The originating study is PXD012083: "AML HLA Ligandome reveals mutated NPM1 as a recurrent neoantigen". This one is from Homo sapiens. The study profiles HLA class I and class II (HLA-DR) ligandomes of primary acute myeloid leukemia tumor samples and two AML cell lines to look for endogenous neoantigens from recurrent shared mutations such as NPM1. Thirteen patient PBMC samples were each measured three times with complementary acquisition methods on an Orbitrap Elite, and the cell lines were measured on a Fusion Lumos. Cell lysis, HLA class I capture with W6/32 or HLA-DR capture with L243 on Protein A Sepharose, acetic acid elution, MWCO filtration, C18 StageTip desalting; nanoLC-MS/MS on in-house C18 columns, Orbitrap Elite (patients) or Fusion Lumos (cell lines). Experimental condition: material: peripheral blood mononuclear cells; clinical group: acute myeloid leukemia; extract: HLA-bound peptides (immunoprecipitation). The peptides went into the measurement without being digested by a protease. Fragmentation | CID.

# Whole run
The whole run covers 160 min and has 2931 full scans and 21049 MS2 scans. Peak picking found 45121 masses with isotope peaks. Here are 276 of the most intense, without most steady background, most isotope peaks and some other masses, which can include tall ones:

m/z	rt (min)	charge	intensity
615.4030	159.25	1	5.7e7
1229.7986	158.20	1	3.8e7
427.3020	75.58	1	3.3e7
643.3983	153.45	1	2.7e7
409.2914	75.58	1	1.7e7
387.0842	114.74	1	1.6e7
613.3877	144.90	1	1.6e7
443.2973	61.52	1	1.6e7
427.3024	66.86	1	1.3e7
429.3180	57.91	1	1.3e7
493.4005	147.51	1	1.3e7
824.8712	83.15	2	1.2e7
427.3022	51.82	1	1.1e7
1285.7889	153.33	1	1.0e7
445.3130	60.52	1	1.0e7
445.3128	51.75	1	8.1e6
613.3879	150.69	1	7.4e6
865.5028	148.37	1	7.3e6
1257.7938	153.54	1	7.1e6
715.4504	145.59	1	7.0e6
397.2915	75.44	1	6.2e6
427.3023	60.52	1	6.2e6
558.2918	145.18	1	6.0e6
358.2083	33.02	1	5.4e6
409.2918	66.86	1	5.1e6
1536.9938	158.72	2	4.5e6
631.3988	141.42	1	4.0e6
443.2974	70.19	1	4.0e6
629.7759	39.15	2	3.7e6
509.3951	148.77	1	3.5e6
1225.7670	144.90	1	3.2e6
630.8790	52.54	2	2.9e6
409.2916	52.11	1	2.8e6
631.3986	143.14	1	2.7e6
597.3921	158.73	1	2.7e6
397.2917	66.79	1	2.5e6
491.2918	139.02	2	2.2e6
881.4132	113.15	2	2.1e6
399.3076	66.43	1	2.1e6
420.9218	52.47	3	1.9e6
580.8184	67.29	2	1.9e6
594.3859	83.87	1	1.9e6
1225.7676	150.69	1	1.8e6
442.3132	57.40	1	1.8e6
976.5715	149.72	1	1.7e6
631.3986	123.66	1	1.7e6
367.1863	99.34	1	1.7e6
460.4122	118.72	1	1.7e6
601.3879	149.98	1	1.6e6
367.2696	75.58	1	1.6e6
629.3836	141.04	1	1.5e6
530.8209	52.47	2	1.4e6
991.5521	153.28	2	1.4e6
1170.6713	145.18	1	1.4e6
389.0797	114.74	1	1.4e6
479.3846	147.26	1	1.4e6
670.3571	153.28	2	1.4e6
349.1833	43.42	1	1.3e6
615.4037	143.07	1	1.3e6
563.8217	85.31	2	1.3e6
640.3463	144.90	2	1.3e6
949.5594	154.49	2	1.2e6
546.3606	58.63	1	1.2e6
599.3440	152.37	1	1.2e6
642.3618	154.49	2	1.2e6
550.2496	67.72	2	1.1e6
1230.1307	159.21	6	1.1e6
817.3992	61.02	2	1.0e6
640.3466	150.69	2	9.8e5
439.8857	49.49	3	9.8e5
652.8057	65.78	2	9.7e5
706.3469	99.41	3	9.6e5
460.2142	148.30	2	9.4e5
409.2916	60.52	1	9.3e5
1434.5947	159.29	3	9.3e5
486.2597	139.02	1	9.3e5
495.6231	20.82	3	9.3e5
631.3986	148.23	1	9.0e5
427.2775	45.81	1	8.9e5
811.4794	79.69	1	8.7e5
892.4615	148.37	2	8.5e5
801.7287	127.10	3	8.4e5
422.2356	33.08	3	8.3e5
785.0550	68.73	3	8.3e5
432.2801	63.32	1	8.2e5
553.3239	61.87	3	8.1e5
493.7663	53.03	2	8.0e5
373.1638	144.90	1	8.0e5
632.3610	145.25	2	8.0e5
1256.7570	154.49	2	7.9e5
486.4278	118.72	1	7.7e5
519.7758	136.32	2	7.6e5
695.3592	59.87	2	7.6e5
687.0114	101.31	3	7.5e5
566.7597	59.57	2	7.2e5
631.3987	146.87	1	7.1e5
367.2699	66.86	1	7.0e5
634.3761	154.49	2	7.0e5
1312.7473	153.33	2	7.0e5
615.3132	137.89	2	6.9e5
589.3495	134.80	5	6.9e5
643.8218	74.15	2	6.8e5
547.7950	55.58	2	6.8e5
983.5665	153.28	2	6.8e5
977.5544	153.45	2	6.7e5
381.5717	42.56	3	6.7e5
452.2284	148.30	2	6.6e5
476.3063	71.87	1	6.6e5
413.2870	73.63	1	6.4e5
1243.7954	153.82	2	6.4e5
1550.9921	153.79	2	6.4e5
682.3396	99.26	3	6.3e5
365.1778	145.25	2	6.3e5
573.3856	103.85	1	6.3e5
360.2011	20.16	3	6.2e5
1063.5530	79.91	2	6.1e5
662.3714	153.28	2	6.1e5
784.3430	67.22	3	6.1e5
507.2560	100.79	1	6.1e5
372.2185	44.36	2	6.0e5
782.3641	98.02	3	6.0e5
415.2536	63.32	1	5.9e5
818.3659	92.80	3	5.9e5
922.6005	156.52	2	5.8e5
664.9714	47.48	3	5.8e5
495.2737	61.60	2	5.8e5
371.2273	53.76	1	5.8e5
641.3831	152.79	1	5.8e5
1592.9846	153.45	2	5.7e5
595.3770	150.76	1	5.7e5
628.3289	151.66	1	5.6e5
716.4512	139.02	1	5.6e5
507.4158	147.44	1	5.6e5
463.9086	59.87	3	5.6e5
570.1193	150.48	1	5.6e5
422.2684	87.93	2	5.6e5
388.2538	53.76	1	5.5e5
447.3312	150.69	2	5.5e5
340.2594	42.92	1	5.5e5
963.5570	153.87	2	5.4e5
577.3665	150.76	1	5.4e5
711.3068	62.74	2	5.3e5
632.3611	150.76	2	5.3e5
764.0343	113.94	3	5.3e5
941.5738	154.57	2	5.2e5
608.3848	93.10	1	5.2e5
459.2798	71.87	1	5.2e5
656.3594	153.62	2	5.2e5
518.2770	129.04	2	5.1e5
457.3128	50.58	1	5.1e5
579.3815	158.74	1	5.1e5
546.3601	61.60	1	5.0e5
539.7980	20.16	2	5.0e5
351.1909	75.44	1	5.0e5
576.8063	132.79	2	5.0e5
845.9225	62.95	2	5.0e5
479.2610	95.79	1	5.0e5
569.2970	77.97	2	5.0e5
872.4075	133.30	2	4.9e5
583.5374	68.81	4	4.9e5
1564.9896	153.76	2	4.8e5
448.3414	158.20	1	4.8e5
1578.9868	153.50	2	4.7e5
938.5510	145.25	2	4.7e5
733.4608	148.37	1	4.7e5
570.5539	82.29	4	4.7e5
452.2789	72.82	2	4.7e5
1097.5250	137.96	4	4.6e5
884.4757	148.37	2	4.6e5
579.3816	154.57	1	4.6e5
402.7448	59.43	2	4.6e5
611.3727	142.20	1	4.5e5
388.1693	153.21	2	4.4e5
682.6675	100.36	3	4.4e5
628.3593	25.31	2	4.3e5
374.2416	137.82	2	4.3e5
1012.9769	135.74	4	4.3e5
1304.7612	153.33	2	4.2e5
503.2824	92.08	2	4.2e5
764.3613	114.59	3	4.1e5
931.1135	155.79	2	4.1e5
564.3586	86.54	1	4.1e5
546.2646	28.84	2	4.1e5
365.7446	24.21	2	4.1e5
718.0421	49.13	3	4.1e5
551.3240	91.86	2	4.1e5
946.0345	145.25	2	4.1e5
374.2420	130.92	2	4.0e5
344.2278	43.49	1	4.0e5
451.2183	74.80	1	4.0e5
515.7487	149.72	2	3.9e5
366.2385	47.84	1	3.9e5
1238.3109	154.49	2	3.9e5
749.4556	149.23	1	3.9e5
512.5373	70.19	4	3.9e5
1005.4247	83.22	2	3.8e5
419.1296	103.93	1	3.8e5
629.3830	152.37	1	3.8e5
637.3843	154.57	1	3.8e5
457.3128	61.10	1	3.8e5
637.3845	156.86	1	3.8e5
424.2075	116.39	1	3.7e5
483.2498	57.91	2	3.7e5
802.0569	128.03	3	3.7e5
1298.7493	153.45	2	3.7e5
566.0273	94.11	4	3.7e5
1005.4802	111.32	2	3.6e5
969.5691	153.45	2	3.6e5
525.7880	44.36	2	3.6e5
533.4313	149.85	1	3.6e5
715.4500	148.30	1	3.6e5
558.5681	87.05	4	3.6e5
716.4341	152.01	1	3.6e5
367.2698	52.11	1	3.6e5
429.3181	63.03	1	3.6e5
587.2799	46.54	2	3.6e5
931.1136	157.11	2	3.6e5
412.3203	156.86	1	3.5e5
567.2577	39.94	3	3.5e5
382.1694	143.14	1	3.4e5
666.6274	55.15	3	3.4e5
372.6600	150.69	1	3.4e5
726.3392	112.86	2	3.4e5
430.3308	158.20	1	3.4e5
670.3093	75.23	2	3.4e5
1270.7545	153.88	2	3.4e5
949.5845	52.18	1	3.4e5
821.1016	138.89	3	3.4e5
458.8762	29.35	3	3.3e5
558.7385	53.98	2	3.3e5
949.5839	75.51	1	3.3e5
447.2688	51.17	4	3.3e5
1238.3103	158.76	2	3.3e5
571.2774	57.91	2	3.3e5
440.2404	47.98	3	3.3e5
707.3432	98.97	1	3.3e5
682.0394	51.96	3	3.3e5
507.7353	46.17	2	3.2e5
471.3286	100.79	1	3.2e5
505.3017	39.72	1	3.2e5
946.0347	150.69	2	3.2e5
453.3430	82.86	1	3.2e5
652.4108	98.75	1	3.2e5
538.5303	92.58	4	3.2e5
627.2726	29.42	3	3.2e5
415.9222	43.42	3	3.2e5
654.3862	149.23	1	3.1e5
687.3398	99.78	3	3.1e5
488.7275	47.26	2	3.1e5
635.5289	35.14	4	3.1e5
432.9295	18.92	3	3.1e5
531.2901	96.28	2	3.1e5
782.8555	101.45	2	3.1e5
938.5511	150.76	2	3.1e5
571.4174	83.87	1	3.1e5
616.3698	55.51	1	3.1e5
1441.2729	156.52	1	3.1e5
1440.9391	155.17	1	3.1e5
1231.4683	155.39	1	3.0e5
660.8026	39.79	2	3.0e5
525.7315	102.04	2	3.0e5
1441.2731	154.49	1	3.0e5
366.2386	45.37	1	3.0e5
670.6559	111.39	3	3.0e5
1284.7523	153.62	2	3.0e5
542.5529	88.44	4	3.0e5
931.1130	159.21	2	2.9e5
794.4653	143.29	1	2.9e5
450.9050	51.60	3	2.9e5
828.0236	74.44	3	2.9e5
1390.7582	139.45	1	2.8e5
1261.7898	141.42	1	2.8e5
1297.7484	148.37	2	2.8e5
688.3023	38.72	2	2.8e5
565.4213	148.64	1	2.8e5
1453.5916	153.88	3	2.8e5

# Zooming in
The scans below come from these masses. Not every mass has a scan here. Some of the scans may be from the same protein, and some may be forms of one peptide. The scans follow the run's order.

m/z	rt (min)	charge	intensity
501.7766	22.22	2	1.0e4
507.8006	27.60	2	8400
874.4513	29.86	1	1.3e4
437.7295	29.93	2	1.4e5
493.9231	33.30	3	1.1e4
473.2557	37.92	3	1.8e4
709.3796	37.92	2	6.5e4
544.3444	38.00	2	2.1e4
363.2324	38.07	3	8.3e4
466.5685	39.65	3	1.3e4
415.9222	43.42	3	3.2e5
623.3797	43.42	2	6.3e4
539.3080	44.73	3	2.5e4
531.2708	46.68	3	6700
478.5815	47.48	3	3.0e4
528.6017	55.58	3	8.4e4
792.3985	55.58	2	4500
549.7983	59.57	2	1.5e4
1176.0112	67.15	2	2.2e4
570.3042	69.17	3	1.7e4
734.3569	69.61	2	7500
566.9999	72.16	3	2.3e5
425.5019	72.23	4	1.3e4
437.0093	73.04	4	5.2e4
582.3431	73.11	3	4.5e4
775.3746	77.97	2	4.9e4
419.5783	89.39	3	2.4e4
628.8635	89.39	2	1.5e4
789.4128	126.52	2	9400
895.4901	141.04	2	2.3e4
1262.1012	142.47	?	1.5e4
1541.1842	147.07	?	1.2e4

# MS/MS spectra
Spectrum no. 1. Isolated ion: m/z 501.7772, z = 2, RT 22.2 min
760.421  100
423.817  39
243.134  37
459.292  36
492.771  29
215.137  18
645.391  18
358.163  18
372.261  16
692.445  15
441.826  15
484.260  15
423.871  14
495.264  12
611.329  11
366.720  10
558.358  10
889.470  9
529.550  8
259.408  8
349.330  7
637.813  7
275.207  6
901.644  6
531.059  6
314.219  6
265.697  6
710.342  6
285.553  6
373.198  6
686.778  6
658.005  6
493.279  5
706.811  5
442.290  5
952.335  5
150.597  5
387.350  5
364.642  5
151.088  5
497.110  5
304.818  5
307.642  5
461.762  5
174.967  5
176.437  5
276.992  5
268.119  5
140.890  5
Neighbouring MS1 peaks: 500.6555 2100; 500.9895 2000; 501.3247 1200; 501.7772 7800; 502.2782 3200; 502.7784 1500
Matched peaks: a2 = 215.137 | b2 = 243.134 | y2 = 275.207 | b3 = 358.163 | y3 = 372.261 | y4 = 459.292 | precursor-H2O^2 = 492.771 | y5 = 558.358 | y6 = 645.391 | b7-H2O = 710.342 | y7 = 760.421 | y8 = 889.470
Call: LEDSVSPKK (high)
Source protein: Talin-1 (TLN1, Q9Y490)

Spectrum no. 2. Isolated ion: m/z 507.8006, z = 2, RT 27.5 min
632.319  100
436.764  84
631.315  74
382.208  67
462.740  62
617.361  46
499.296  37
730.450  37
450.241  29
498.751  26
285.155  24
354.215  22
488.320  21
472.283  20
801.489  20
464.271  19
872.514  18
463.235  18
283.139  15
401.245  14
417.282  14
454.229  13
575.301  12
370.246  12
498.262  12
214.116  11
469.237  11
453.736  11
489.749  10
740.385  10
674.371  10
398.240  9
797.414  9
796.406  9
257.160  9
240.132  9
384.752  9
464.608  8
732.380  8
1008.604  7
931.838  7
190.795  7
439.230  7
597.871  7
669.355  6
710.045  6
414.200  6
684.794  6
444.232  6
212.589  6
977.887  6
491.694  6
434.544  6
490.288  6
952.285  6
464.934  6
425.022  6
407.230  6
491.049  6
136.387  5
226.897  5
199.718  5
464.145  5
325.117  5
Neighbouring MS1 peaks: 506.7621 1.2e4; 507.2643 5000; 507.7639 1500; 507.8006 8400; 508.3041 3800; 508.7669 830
Matched peaks: b3 = 214.116 | a4 = 257.160 | b4 = 285.155 | a5 = 370.246 | b5 = 398.240 | y8^2 = 401.245 | y4 = 417.282 | y9^2 = 436.764 | y10^2 = 472.283 | y5 = 488.320 | y6 = 617.361 | b8 = 669.355 | y7 = 730.450 | b9 = 740.385 | y8 = 801.489 | y9 = 872.514
Call: AAAAIEAAAKK (high)
Source protein: Talin-1 (TLN1, Q9Y490)

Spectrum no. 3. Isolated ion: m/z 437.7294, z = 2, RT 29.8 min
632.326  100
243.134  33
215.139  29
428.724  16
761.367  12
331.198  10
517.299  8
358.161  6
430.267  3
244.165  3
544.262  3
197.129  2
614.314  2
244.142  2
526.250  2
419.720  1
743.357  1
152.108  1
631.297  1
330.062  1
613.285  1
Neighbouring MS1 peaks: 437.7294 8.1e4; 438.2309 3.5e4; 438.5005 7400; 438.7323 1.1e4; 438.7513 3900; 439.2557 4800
Relative to scan 1, this peptide measures about 128.10 Da lighter. Shared peaks include scan 1's b2 and b3. Shifted by that mass: that scan's y3 to 244.165 (y2 here), y4 to 331.198 (y3 here), y5 to 430.267 (y4 here), y6 to 517.299 (y5 here), y7 to 632.326 (y6 here).
Matched peaks: a2 = 215.139 | b2 = 243.134 | y2 = 244.165 | y3 = 331.198 | b3 = 358.161 | precursor-H2O^2 = 428.724 | y4 = 430.267 | y5 = 517.299 | b5-H2O = 526.250 | b5 = 544.262 | b6-H2O = 613.285 | y6-H2O = 614.314 | b6 = 631.297 | y6 = 632.326 | y7-H2O = 743.357 | y7 = 761.367
Call: LEDSVSPK (high)
Source protein: Talin-1 (TLN1, Q9Y490)

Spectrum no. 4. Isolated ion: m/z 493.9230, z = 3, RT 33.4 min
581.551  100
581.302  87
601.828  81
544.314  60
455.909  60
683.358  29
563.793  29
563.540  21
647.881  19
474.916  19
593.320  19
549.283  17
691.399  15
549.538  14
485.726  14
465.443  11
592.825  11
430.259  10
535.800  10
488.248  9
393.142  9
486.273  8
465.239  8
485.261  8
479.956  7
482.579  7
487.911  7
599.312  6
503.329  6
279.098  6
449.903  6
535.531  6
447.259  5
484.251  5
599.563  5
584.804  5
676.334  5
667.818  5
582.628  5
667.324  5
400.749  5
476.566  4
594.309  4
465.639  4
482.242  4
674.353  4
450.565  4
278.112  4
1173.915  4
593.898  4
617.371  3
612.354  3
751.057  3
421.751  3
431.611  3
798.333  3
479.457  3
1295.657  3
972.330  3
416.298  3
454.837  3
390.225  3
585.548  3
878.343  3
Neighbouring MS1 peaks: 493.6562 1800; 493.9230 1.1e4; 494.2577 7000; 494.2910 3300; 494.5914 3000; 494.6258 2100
Matched peaks: b3 = 278.112 | b4 = 393.142 | y3 = 416.298 | y7-NH3^2 = 421.751 | y7^2 = 430.259 | y11^3 = 455.909 | y12^3 = 474.916 | precursor-NH3^3 = 488.248 | y4 = 503.329 | y9-NH3^2 = 535.800 | y9^2 = 544.314 | y10-H2O^2 = 592.825 | y10-NH3^2 = 593.320 | y10^2 = 601.828 | y5 = 617.371 | b12^2 = 667.324 | y11-H2O^2 = 674.353 | y11^2 = 683.358
Call: GGYDVEKNNSRIK (high)
Source protein: Histone H1.5 (H1-5, P16401)

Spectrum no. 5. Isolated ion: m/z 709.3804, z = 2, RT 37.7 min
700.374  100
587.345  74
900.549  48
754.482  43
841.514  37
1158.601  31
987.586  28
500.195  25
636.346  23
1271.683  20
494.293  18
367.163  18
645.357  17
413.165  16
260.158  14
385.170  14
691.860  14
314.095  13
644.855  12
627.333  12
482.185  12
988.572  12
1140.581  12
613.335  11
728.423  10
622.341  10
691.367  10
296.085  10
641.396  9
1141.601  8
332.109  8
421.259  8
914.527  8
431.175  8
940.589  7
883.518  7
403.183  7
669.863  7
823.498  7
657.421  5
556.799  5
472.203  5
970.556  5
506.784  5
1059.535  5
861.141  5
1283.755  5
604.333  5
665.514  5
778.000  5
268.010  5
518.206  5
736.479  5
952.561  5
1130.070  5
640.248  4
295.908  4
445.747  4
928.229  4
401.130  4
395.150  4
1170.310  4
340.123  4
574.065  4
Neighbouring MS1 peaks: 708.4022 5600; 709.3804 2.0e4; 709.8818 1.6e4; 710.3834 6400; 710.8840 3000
Matched peaks: y2 = 260.158 | b3-H2O = 314.095 | b3 = 332.109 | a4 = 403.183 | b4-H2O = 413.165 | b4 = 431.175 | y9^2 = 494.293 | b5-H2O = 500.195 | b5 = 518.206 | y11^2 = 587.345 | b12-H2O^2 = 627.333 | b12^2 = 636.346 | internal PKKSTV = 641.396 | y12^2 = 644.855 | y12^2+i = 645.357 | precursor-H2O^2 = 700.374 | y8-NH3 = 883.518 | y8 = 900.549 | y9-NH3 = 970.556 | y9 = 987.586 | b10 = 1059.535 | b11-H2O = 1140.581 | b11 = 1158.601 | b12 = 1271.683
Call: EDSVSPKKSTVLQ (high)
Source protein: Talin-1 (TLN1, Q9Y490)

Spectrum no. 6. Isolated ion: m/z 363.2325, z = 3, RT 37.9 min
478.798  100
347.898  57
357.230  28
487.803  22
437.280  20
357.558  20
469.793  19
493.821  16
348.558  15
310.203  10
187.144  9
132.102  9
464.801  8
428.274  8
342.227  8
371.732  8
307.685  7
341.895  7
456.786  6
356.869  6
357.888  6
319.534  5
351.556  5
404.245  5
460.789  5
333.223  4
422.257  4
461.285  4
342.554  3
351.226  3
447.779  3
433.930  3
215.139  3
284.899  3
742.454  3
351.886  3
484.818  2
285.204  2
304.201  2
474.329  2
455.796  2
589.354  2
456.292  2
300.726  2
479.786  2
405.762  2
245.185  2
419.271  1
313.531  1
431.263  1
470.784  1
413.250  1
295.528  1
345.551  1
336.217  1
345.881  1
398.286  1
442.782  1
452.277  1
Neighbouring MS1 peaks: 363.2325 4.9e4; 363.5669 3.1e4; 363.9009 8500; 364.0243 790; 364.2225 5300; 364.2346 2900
Matched peaks: y1 = 132.102 | a2 = 187.144 | b2 = 215.139 | y2 = 245.185 | internal RK = 285.204 | b5^2 = 307.685 | precursor-H2O^3 = 357.230 | precursor-NH3^3 = 357.558 | b6^2 = 371.732 | internal LRK = 398.286 | b7-H2O^2 = 413.250 | b7^2 = 422.257 | y7-H2O^2 = 428.274 | y7^2 = 437.280 | b8-H2O^2 = 469.793 | y4 = 474.329 | b8^2 = 478.798 | y8-H2O^2 = 484.818 | y8^2 = 493.821 | y5 = 589.354 | b6 = 742.454
Call: TLRKDKTLL (high)
Source protein: Talin-1 (TLN1, Q9Y490)

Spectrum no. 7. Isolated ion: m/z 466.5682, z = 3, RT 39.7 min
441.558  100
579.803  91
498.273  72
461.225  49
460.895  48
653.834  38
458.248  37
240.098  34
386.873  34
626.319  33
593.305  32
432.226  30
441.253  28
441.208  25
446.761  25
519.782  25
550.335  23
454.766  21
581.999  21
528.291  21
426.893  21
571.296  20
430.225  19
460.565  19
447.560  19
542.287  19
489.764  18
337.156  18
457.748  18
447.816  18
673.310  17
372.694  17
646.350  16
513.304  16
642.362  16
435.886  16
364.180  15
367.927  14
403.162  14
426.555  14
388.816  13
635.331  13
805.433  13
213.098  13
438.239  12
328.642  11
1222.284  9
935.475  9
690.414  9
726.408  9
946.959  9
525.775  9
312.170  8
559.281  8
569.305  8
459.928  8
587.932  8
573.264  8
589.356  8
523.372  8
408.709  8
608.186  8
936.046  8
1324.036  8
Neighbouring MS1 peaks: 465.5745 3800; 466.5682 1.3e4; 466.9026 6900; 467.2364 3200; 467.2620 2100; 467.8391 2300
Matched peaks: y2 = 213.098 | b2 = 240.098 | b5-NH3^2 = 328.642 | b5^2 = 337.156 | y10^3 = 386.873 | b3 = 403.162 | y4 = 441.208 | y8^2 = 441.253 | precursor-H2O^3 = 460.565 | precursor-NH3^3 = 460.895 | y9-NH3^2 = 489.764 | y9^2 = 498.273 | b9-H2O^2 = 519.782 | y5 = 569.305 | y10-NH3^2 = 571.296 | y10^2 = 579.803 | b10^2 = 593.305 | b5 = 673.310
Call: [-17.0265]-QQYNRVGKVEHG (high)
Source protein: Talin-1 (TLN1, Q9Y490)

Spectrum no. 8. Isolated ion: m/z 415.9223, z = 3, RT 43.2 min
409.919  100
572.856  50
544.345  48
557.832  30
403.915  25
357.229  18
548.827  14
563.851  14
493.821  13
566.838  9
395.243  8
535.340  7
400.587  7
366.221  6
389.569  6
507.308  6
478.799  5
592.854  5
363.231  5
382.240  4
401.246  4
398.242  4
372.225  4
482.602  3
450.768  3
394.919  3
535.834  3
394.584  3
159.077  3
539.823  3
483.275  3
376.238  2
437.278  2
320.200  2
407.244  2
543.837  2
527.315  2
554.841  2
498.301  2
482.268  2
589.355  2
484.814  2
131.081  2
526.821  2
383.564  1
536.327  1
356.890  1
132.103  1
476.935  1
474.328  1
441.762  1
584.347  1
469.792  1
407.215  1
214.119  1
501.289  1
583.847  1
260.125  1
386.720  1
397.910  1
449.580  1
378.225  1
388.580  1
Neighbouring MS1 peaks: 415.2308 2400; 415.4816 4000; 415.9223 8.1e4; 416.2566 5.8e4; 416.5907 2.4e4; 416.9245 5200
Relative to scan 6, the neutral mass is about 158.07 Da heavier. Recurring here: scan 6's y1, y4, y5, y7^2 and y8^2. Moved by the same mass, divided by the ion's charge: that scan's b5^2 to 386.720 (b7^2 here), b6^2 to 450.768 (b8^2 here), b7^2 to 501.289 (b9^2 here), b8^2 to 557.832 (b10^2 here).
Matched peaks: a2 = 131.081 | y1 = 132.103 | b2 = 159.077 | b3 = 260.125 | b6-H2O^2 = 320.200 | y9^3 = 363.231 | internal KDK = 372.225 | y10^3 = 382.240 | b7^2 = 386.720 | precursor-H2O^3 = 409.919 | y7^2 = 437.278 | b8-H2O^2 = 441.762 | b8^2 = 450.768 | y4 = 474.328 | y8-H2O^2 = 484.814 | y8^2 = 493.821 | b9^2 = 501.289 | y9-H2O^2 = 535.340 | y9-NH3^2 = 535.834 | y9^2 = 544.345 | b10-H2O^2 = 548.827 | b10^2 = 557.832 | y10-H2O^2 = 563.851 | y10^2 = 572.856 | y5 = 589.355
Call: TGTLRKDKTLL (high)
Source protein: Talin-1 (TLN1, Q9Y490)

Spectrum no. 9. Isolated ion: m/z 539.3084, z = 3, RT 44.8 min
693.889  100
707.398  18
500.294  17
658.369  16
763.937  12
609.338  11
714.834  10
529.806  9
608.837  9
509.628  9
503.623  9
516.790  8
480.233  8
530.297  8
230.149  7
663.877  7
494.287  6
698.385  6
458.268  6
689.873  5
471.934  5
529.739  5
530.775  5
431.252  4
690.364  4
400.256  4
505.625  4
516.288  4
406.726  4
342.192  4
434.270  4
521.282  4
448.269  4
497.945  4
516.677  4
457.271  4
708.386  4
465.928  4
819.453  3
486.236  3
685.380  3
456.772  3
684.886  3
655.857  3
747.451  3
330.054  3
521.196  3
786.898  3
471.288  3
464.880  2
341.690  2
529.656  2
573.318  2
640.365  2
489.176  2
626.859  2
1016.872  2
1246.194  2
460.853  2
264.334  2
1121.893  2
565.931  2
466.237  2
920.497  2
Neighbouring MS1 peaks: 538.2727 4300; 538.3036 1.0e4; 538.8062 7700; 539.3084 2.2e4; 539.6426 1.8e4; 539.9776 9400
Matched peaks: b2 = 230.149 | b4 = 400.256 | b5 = 471.288 | y9^2 = 494.287 | y15^3 = 505.625 | y11^2 = 573.318 | y12^2 = 608.837 | y12^2+i = 609.338 | y13^2 = 658.369 | b13^2 = 663.877 | y14-H2O^2 = 684.886 | y14-NH3^2 = 685.380 | y14^2 = 693.889 | b14-H2O^2 = 698.385 | b14^2 = 707.398 | b15^2 = 763.937
Call: TKAVAASKERNGLSLA (high)
Source protein: Histone H1.5 (H1-5, P16401)

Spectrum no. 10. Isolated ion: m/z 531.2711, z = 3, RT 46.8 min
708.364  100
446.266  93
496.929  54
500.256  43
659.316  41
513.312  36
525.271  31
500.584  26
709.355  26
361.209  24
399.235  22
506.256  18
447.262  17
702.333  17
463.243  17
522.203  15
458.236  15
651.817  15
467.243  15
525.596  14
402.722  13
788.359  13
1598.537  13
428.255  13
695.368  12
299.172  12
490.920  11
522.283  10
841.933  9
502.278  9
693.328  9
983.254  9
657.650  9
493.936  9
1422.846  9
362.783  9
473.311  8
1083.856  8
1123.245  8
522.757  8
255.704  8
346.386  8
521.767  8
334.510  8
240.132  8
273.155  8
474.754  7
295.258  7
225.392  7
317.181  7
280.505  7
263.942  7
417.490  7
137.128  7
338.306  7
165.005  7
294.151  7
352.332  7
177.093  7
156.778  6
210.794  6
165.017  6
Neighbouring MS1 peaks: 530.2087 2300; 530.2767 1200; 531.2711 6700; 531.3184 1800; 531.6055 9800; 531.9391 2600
Matched peaks: b3 = 399.235 | y7^2 = 402.722 | y8-H2O^2 = 458.236 | y8^2 = 467.243 | y9-H2O^2 = 522.757 | precursor-H2O^3 = 525.271 | precursor-NH3^3 = 525.596 | b10^2 = 651.817 | b5 = 659.316 | b11^2 = 708.364 | y12-H2O^2 = 709.355 | b6 = 788.359
Call: RELMEEKKEEITG (fairly high)
Source protein: Talin-1 (TLN1, Q9Y490)

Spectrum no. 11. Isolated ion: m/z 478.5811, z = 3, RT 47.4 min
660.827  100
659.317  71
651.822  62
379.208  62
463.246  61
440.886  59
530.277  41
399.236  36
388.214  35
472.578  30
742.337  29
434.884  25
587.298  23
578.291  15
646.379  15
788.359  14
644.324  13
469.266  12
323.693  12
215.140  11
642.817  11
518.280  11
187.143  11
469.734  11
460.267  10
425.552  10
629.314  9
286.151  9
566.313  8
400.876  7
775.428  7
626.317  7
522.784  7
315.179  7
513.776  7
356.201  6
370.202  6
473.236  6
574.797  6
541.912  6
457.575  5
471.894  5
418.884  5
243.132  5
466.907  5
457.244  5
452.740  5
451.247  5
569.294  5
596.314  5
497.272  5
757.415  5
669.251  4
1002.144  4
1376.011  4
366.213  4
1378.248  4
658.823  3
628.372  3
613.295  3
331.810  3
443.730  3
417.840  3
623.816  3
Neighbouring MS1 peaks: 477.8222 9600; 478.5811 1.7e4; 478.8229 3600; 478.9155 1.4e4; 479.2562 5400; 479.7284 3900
Compared with scan 10, this peptide measures about 158.07 Da lighter. Recurring here: that scan's b3, b5, b6 and b10^2. Shifted by that mass, divided by the ion's charge: that scan's y7^2 to 323.693 (y5^2 here), y8^2 to 388.214 (y6^2 here).
Matched peaks: y2-H2O = 243.132 | b2 = 286.151 | y5-NH3^2 = 315.179 | y5^2 = 323.693 | y6-H2O^2 = 379.208 | y6^2 = 388.214 | b3 = 399.236 | y7-H2O^2 = 443.730 | y7^2 = 452.740 | precursor-H2O^3 = 472.578 | b8-H2O^2 = 513.776 | y4 = 518.280 | b8^2 = 522.784 | b4 = 530.277 | y9^2 = 574.797 | b9-H2O^2 = 578.291 | b9^2 = 587.298 | y5-H2O = 628.372 | b10-H2O^2 = 642.817 | y5 = 646.379 | b10^2 = 651.822 | b5 = 659.317 | y6-H2O = 757.415 | y6 = 775.428 | b6 = 788.359
Call: RELMEEKKEEI (high)
Source protein: Talin-1 (TLN1, Q9Y490)

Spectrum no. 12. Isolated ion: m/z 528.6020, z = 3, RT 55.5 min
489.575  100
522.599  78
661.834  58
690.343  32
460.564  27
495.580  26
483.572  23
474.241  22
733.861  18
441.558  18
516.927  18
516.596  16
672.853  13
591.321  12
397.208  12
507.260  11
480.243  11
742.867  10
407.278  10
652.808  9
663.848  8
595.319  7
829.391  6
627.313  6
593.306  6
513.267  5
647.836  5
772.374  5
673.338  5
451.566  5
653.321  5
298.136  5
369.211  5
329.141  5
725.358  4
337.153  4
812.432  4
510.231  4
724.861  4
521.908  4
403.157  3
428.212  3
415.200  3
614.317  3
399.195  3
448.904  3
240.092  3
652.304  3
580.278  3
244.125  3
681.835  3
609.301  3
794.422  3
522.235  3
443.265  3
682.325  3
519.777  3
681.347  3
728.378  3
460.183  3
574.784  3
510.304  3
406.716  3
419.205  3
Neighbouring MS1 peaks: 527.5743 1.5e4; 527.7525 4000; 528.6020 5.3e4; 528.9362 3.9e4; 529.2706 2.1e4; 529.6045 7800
Relative to scan 7, this peptide measures about 186.10 Da heavier. Recurring here: that scan's b3, b5^2 and b10^2. Shifted by that mass, divided by the ion's charge: scan 7's y2 to 399.195 (y4 here), y4 to 627.313 (y6 here), y9^2 to 591.321 (y11^2 here), y10^2 to 672.853 (y12^2 here), y10^3 to 448.904 (y12^3 here).
Matched peaks: y3-H2O = 244.125 | b5^2 = 337.153 | y4 = 399.195 | b3 = 403.157 | y8^2 = 406.716 | b7^2 = 415.200 | y12^3 = 448.904 | y5-H2O = 510.231 | b9-H2O^2 = 519.777 | precursor-H2O^3 = 522.599 | y11^2 = 591.321 | b10^2 = 593.306 | y6-H2O = 609.301 | y6 = 627.313 | b11-NH3^2 = 653.321 | b11^2 = 661.834 | y12-H2O^2 = 663.848 | y12^2 = 672.853 | b12-H2O^2 = 681.347 | b12-NH3^2 = 681.835 | b12^2 = 690.343 | b13-H2O^2 = 724.861 | b13-NH3^2 = 725.358 | y13-NH3^2 = 728.378 | b13^2 = 733.861 | b6 = 772.374 | y8-H2O = 794.422 | y8 = 812.432 | b7 = 829.391
Call: [-17.0265]-QQYNRVGKVEHGSV (high)
Source protein: Talin-1 (TLN1, Q9Y490)

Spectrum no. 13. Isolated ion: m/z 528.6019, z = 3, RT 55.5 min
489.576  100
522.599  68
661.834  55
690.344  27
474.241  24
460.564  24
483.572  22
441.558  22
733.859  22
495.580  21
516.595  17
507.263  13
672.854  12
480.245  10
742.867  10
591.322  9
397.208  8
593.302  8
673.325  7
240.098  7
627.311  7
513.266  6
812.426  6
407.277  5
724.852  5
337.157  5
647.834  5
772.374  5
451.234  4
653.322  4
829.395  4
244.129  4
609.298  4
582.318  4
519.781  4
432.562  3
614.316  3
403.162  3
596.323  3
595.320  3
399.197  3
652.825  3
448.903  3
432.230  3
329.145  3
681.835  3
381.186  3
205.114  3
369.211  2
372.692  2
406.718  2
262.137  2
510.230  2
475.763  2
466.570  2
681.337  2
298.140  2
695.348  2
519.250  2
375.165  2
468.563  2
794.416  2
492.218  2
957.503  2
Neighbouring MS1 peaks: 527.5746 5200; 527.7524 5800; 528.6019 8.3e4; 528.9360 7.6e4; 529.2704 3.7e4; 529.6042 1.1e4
The same precursor as scan 12 and at about the same time. Shared peaks include that scan's b13^2, y4, y6, y8, y8^2, y11^2, y12^2 and y12^3.
Matched peaks: b2 = 240.098 | y3-H2O = 244.129 | y3 = 262.137 | b5^2 = 337.157 | a3 = 375.165 | y4-H2O = 381.186 | y4 = 399.197 | b3 = 403.162 | y8^2 = 406.718 | y12^3 = 448.903 | y5-H2O = 510.230 | b9-H2O^2 = 519.781 | precursor-H2O^3 = 522.599 | y11-H2O^2 = 582.318 | y11^2 = 591.322 | b10^2 = 593.302 | y6-H2O = 609.298 | y6 = 627.311 | b11-H2O^2 = 652.825 | b11-NH3^2 = 653.322 | b11^2 = 661.834 | y12^2 = 672.854 | b12-H2O^2 = 681.337 | b12-NH3^2 = 681.835 | b12^2 = 690.344 | b13-H2O^2 = 724.852 | b13^2 = 733.859 | b6 = 772.374 | y8-H2O = 794.416 | y8 = 812.426 | b7 = 829.395
Call: [-17.0265]-QQYNRVGKVEHGSV (high)
Source protein: Talin-1 (TLN1, Q9Y490)

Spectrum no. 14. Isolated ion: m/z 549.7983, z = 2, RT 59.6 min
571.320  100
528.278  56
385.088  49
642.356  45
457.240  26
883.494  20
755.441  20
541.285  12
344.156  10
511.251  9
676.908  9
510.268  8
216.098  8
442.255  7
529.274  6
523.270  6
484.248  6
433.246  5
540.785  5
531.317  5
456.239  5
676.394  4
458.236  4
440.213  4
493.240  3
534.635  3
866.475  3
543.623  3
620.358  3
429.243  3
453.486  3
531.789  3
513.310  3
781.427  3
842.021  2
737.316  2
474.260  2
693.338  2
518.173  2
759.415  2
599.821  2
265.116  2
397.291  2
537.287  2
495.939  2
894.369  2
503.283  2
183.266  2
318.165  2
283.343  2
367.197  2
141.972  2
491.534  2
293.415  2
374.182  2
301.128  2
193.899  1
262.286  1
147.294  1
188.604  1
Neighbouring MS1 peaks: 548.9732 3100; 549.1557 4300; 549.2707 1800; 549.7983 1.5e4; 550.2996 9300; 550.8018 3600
Matched peaks: b2 = 216.098 | y3 = 318.165 | b3 = 344.156 | a4 = 429.243 | y8-H2O^2 = 433.246 | b4-NH3 = 440.213 | y8^2 = 442.255 | b4 = 457.240 | b9^2 = 484.248 | b5-H2O = 510.268 | b5-NH3 = 511.251 | b5 = 528.278 | precursor-NH3^2 = 541.285 | y5 = 571.320 | y6 = 642.356 | y7 = 755.441 | b7 = 781.427 | y8-NH3 = 866.475 | y8 = 883.494
Call: SQQLAPREGI (high)
Source protein: Talin-1 (TLN1, Q9Y490)

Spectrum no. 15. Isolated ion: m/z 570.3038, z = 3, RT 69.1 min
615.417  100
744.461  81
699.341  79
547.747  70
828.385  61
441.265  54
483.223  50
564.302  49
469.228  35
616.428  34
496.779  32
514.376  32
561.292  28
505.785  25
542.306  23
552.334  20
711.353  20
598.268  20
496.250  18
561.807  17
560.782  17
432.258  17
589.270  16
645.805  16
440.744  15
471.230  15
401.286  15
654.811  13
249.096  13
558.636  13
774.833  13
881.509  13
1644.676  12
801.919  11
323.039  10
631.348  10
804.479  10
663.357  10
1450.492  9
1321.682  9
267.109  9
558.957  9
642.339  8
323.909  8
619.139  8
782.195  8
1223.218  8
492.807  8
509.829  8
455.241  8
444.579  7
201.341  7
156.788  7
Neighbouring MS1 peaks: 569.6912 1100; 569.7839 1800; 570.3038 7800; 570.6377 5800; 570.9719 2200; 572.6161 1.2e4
Matched peaks: internal EH-H2O = 249.096 | internal EH = 267.109 | y3 = 401.286 | y7-H2O^2 = 432.258 | y7^2 = 441.265 | b4 = 471.230 | b8^2 = 483.223 | y8-H2O^2 = 496.779 | y8^2 = 505.785 | y4 = 514.376 | b9^2 = 547.747 | precursor-H2O^3 = 564.302 | b10-H2O^2 = 589.270 | b10^2 = 598.268 | y5 = 615.417 | b11-H2O^2 = 645.805 | b11^2 = 654.811 | b6 = 699.341 | b12^2 = 711.353 | y6 = 744.461 | b7 = 828.385
Call: REQGVEEHETLLLR (high)
Source protein: Talin-1 (TLN1, Q9Y490)

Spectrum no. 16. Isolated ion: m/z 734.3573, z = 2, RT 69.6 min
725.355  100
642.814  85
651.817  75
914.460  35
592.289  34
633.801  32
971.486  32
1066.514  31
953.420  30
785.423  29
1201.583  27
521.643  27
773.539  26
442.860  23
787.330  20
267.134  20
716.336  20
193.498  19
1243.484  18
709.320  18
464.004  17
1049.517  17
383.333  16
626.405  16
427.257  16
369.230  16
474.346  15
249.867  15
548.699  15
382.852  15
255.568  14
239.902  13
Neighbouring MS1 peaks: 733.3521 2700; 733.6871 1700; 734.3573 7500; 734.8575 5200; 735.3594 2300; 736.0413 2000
Matched peaks: y2 = 267.134 | b12-H2O^2 = 592.289 | b13-H2O^2 = 642.814 | b13^2 = 651.817 | precursor-H2O^2 = 725.355 | b8 = 785.423 | b9 = 914.460 | y8 = 953.420 | b10 = 971.486 | y9 = 1066.514 | b12 = 1201.583
Call: ATAGTLNREGTETF (high)
Source protein: Talin-1 (TLN1, Q9Y490)

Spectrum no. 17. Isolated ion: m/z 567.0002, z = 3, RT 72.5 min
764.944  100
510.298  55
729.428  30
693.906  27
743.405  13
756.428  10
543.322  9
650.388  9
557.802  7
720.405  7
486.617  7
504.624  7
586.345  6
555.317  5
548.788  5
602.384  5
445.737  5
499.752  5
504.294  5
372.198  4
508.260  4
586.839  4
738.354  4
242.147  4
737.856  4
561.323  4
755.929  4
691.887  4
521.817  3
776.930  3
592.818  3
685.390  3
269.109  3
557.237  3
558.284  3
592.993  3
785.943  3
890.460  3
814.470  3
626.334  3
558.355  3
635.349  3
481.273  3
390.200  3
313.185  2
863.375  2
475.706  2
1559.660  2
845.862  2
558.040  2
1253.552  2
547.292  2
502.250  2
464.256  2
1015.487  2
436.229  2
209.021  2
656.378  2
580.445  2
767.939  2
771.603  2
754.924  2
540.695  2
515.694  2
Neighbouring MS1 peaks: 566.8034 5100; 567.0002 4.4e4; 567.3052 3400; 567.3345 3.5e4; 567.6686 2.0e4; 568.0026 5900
Matched peaks: b3 = 242.147 | b4 = 313.185 | b9^2 = 464.256 | y14^3 = 486.617 | b6-H2O = 510.298 | y10^2 = 521.817 | y16^3 = 543.322 | precursor-NH3^3 = 561.323 | y11^2 = 586.345 | b12^2 = 592.818 | y6 = 602.384 | y12^2 = 650.388 | y13-NH3^2 = 685.390 | y13^2 = 693.906 | b15^2 = 720.405 | y14^2 = 729.428 | y15-H2O^2 = 755.929 | y15-NH3^2 = 756.428 | y15^2 = 764.944 | b16-H2O^2 = 767.939 | b16^2 = 776.930 | y16^2 = 814.470
Call: AVAASKERNGLSLAALK (high)
Source protein: Histone H1.5 (H1-5, P16401)

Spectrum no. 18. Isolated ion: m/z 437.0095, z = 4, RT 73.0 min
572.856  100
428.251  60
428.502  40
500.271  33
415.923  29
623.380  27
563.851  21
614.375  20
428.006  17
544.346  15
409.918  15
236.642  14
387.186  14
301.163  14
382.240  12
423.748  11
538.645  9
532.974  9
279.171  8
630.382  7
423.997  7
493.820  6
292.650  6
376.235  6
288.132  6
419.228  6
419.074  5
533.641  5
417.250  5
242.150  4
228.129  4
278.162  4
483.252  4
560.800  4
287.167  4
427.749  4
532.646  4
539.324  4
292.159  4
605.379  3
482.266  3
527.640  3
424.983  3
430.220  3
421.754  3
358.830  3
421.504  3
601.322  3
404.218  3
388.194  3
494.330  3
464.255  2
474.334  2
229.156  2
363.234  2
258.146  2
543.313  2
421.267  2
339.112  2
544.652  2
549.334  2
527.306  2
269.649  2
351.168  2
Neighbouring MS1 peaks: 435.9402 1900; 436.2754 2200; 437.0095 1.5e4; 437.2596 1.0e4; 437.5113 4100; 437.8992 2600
Relative to scan 8, the neutral mass is about 499.26 Da heavier. Recurring here: scan 8's y4, y8^2, y9^2, y9^3, y10^2 and y10^3.
Matched peaks: y4-NH3^2 = 229.156 | b2 = 258.146 | b5-H2O^2 = 292.159 | b5-NH3^2 = 292.650 | b5^2 = 301.163 | y9^3 = 363.234 | y10^3 = 382.240 | b3 = 387.186 | y11^3 = 415.923 | y4 = 474.334 | b4-H2O = 482.266 | y8^2 = 493.820 | b4 = 500.271 | b14^3 = 538.645 | y9^2 = 544.346 | y10-H2O^2 = 563.851 | y10^2 = 572.856 | b5 = 601.322 | y11-H2O^2 = 614.375 | y11^2 = 623.380
Call: KEEITGTLRKDKTLL (high)
Source protein: Talin-1 (TLN1, Q9Y490)

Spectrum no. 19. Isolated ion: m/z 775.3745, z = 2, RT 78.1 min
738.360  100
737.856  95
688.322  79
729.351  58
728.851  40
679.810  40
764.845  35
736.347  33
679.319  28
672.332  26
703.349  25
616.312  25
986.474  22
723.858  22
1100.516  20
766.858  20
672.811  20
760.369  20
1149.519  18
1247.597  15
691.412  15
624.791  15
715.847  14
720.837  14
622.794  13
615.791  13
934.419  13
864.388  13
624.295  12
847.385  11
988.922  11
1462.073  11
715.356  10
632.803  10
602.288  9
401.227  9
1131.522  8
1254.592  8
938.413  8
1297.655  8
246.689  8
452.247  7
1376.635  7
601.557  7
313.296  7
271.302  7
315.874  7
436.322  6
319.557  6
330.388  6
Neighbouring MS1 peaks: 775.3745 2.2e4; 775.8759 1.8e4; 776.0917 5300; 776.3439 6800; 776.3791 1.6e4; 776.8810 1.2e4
Matched peaks: b3 = 401.227 | b12-NH3^2 = 615.791 | b6 = 616.312 | b12^2 = 624.295 | b12^2+i = 624.791 | b13-H2O^2 = 679.319 | b13-NH3^2 = 679.810 | b13^2 = 688.322 | b7 = 703.349 | b14-H2O^2 = 728.851 | b14-NH3^2 = 729.351 | b14^2 = 737.856 | b14^2+i = 738.360 | b8 = 760.369 | precursor-NH3^2 = 766.858 | y8 = 847.385 | y9 = 934.419 | b10 = 986.474 | b11 = 1100.516 | y12-H2O = 1131.522 | y12 = 1149.519 | b12 = 1247.597
Call: IMRSGASGPENFQVG (high)
Source protein: Talin-1 (TLN1, Q9Y490)

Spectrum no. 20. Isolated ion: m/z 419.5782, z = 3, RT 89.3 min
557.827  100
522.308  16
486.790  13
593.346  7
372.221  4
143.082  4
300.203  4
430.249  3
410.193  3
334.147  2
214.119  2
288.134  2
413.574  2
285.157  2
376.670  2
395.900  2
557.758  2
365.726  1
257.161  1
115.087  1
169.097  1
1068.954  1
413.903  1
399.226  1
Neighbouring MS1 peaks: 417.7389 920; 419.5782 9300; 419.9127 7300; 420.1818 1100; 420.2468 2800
Compared with scan 2, the neutral mass is about 242.13 Da heavier. Recurring here: that scan's b3 and b4. Shifted by that mass, divided by the ion's charge: that scan's y8^2 to 522.308 (y10^2 here), y9^2 to 557.827 (y11^2 here), y10^2 to 593.346 (y12^2 here).
Matched peaks: a2 = 115.087 | b2 = 143.082 | b3 = 214.119 | a4 = 257.161 | b4 = 285.157 | y7^2 = 365.726 | y11^3 = 372.221 | y12^3 = 395.900 | precursor-H2O^3 = 413.574 | precursor-NH3^3 = 413.903 | y8^2 = 430.249 | y9^2 = 486.790 | y10^2 = 522.308 | y11^2 = 557.827 | y12^2 = 593.346
Call: AAAAIEAAAKKLE (high)
Source protein: Talin-1 (TLN1, Q9Y490)

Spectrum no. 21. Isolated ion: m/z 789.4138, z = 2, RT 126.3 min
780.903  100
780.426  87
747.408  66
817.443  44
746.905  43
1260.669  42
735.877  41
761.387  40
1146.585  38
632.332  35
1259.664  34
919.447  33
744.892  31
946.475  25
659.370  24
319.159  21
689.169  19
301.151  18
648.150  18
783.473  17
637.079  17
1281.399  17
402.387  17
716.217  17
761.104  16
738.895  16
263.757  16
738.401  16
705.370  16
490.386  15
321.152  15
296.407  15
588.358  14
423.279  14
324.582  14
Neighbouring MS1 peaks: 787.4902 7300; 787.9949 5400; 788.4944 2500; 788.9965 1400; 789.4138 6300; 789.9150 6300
Matched peaks: y3-H2O = 301.151 | y3 = 319.159 | b6 = 632.332 | y7 = 659.370 | b15-H2O^2 = 735.877 | b15^2 = 744.892 | b7 = 761.387 | precursor-NH3^2 = 780.903 | y9 = 817.443 | b9 = 919.447 | y10 = 946.475 | b12 = 1146.585 | b13 = 1259.664 | b13+i = 1260.669
Call: SAKTMLESAGGLIQTA (fairly high)
Source protein: Talin-1 (TLN1, Q9Y490)

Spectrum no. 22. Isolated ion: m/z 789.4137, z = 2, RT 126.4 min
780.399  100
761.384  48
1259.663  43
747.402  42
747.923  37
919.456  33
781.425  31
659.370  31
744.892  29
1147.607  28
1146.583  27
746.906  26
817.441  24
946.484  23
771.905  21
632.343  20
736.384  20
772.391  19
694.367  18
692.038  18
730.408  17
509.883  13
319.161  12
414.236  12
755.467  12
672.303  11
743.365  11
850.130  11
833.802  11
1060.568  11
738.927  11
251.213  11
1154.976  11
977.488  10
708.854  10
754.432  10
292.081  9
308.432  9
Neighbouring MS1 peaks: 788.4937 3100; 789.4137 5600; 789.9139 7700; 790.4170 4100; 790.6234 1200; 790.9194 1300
The same precursor as scan 21 and at about the same time. Recurring here: scan 21's b9, b12, b13, b15^2, y3, y7, y9 and y10.
Matched peaks: y3 = 319.161 | y4-H2O = 414.236 | b6 = 632.343 | y7 = 659.370 | b14^2 = 694.367 | y8 = 730.408 | b15-NH3^2 = 736.384 | b15^2 = 744.892 | b7 = 761.384 | y9 = 817.441 | b9 = 919.456 | y10 = 946.484 | b12 = 1146.583 | b13 = 1259.663
Call: SAKTMLESAGGLIQTA (high)
Source protein: Talin-1 (TLN1, Q9Y490)

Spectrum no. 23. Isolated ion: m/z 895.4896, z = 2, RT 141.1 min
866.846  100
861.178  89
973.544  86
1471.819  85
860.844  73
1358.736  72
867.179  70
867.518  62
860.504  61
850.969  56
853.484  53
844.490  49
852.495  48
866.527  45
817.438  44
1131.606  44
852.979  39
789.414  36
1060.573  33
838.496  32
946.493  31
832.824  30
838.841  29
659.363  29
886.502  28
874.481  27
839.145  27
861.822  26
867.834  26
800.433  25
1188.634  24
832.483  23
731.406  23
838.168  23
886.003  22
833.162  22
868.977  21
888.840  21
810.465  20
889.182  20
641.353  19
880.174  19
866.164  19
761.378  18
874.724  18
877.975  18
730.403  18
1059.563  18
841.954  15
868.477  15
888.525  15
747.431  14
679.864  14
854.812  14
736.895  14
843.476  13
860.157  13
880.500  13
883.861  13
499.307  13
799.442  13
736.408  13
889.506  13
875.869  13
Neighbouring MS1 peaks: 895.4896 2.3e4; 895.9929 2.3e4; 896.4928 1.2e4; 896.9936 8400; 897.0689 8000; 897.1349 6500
Relative to scan 21, this peptide measures about 212.15 Da heavier. The peaks in common include that scan's y7, y9 and y10. Shifted by that mass: that scan's b6 to 844.490 (b8 here), b7 to 973.544 (b9 here), b9 to 1131.606 (b11 here), b12 to 1358.736 (b14 here), b13 to 1471.819 (b15 here).
Matched peaks: y7-H2O = 641.353 | y7 = 659.363 | b14^2 = 679.864 | y8 = 730.403 | b7 = 731.406 | b15^2 = 736.408 | y15-H2O^2 = 736.895 | y16^2 = 789.414 | y9-H2O = 799.442 | b16^2 = 800.433 | y9 = 817.438 | b17-H2O^2 = 841.954 | b8 = 844.490 | b17^2 = 850.969 | precursor-H2O^2 = 886.502 | y10 = 946.493 | b9 = 973.544 | y11 = 1059.563 | b10 = 1060.573 | b11 = 1131.606 | b12 = 1188.634 | b14 = 1358.736 | b15 = 1471.819
Call: VISAKTMLESAGGLIQTA (high)
Source protein: Talin-1 (TLN1, Q9Y490)

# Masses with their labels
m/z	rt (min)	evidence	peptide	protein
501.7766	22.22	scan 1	LEDSVSPKK	TLN1
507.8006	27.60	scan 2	AAAAIEAAAKK	TLN1
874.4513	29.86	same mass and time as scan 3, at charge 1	LEDSVSPK	TLN1
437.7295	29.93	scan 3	LEDSVSPK	TLN1
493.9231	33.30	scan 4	GGYDVEKNNSRIK	H1-5
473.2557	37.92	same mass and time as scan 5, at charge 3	EDSVSPKKSTVLQ	TLN1
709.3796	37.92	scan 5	EDSVSPKKSTVLQ	TLN1
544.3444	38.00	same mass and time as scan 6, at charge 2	TLRKDKTLL	TLN1
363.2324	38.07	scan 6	TLRKDKTLL	TLN1
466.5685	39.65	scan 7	[-17.0265]-QQYNRVGKVEHG	TLN1
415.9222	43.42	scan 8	TGTLRKDKTLL	TLN1
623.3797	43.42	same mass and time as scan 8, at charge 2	TGTLRKDKTLL	TLN1
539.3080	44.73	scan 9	TKAVAASKERNGLSLA	H1-5
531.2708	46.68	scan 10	RELMEEKKEEITG	TLN1
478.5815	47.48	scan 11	RELMEEKKEEI	TLN1
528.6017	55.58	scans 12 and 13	[-17.0265]-QQYNRVGKVEHGSV	TLN1
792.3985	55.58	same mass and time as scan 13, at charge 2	[-17.0265]-QQYNRVGKVEHGSV	TLN1
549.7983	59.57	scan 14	SQQLAPREGI	TLN1
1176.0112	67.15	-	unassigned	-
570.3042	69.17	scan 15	REQGVEEHETLLLR	TLN1
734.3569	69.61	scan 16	ATAGTLNREGTETF	TLN1
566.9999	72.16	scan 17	AVAASKERNGLSLAALK	H1-5
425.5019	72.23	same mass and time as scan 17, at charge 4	AVAASKERNGLSLAALK	H1-5
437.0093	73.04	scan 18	KEEITGTLRKDKTLL	TLN1
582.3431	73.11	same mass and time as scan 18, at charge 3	KEEITGTLRKDKTLL	TLN1
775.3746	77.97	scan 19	IMRSGASGPENFQVG	TLN1
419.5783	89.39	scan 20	AAAAIEAAAKKLE	TLN1
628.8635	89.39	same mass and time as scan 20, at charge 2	AAAAIEAAAKKLE	TLN1
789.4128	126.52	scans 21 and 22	SAKTMLESAGGLIQTA	TLN1
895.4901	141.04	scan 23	VISAKTMLESAGGLIQTA	TLN1
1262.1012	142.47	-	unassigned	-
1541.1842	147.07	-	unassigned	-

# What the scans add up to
- Scans 1, 2, 3, 5, 6, 7, 8, 10, 11, 12, 13, 14, 15, 16, 18, 19, 20, 21, 22 and 23: 18 peptides of Talin-1 (TLN1, Q9Y490). These scans cover residues 131-152, 181-194, 420-447, 452-466, 1600-1617, 1684-1693, 1999-2012 and 2312-2324 of its 2541 residues.
- Scans 4, 9 and 17: 3 peptides of Histone H1.5 (H1-5, P16401). These scans cover residues 48-66 and 72-84 of its 226 residues.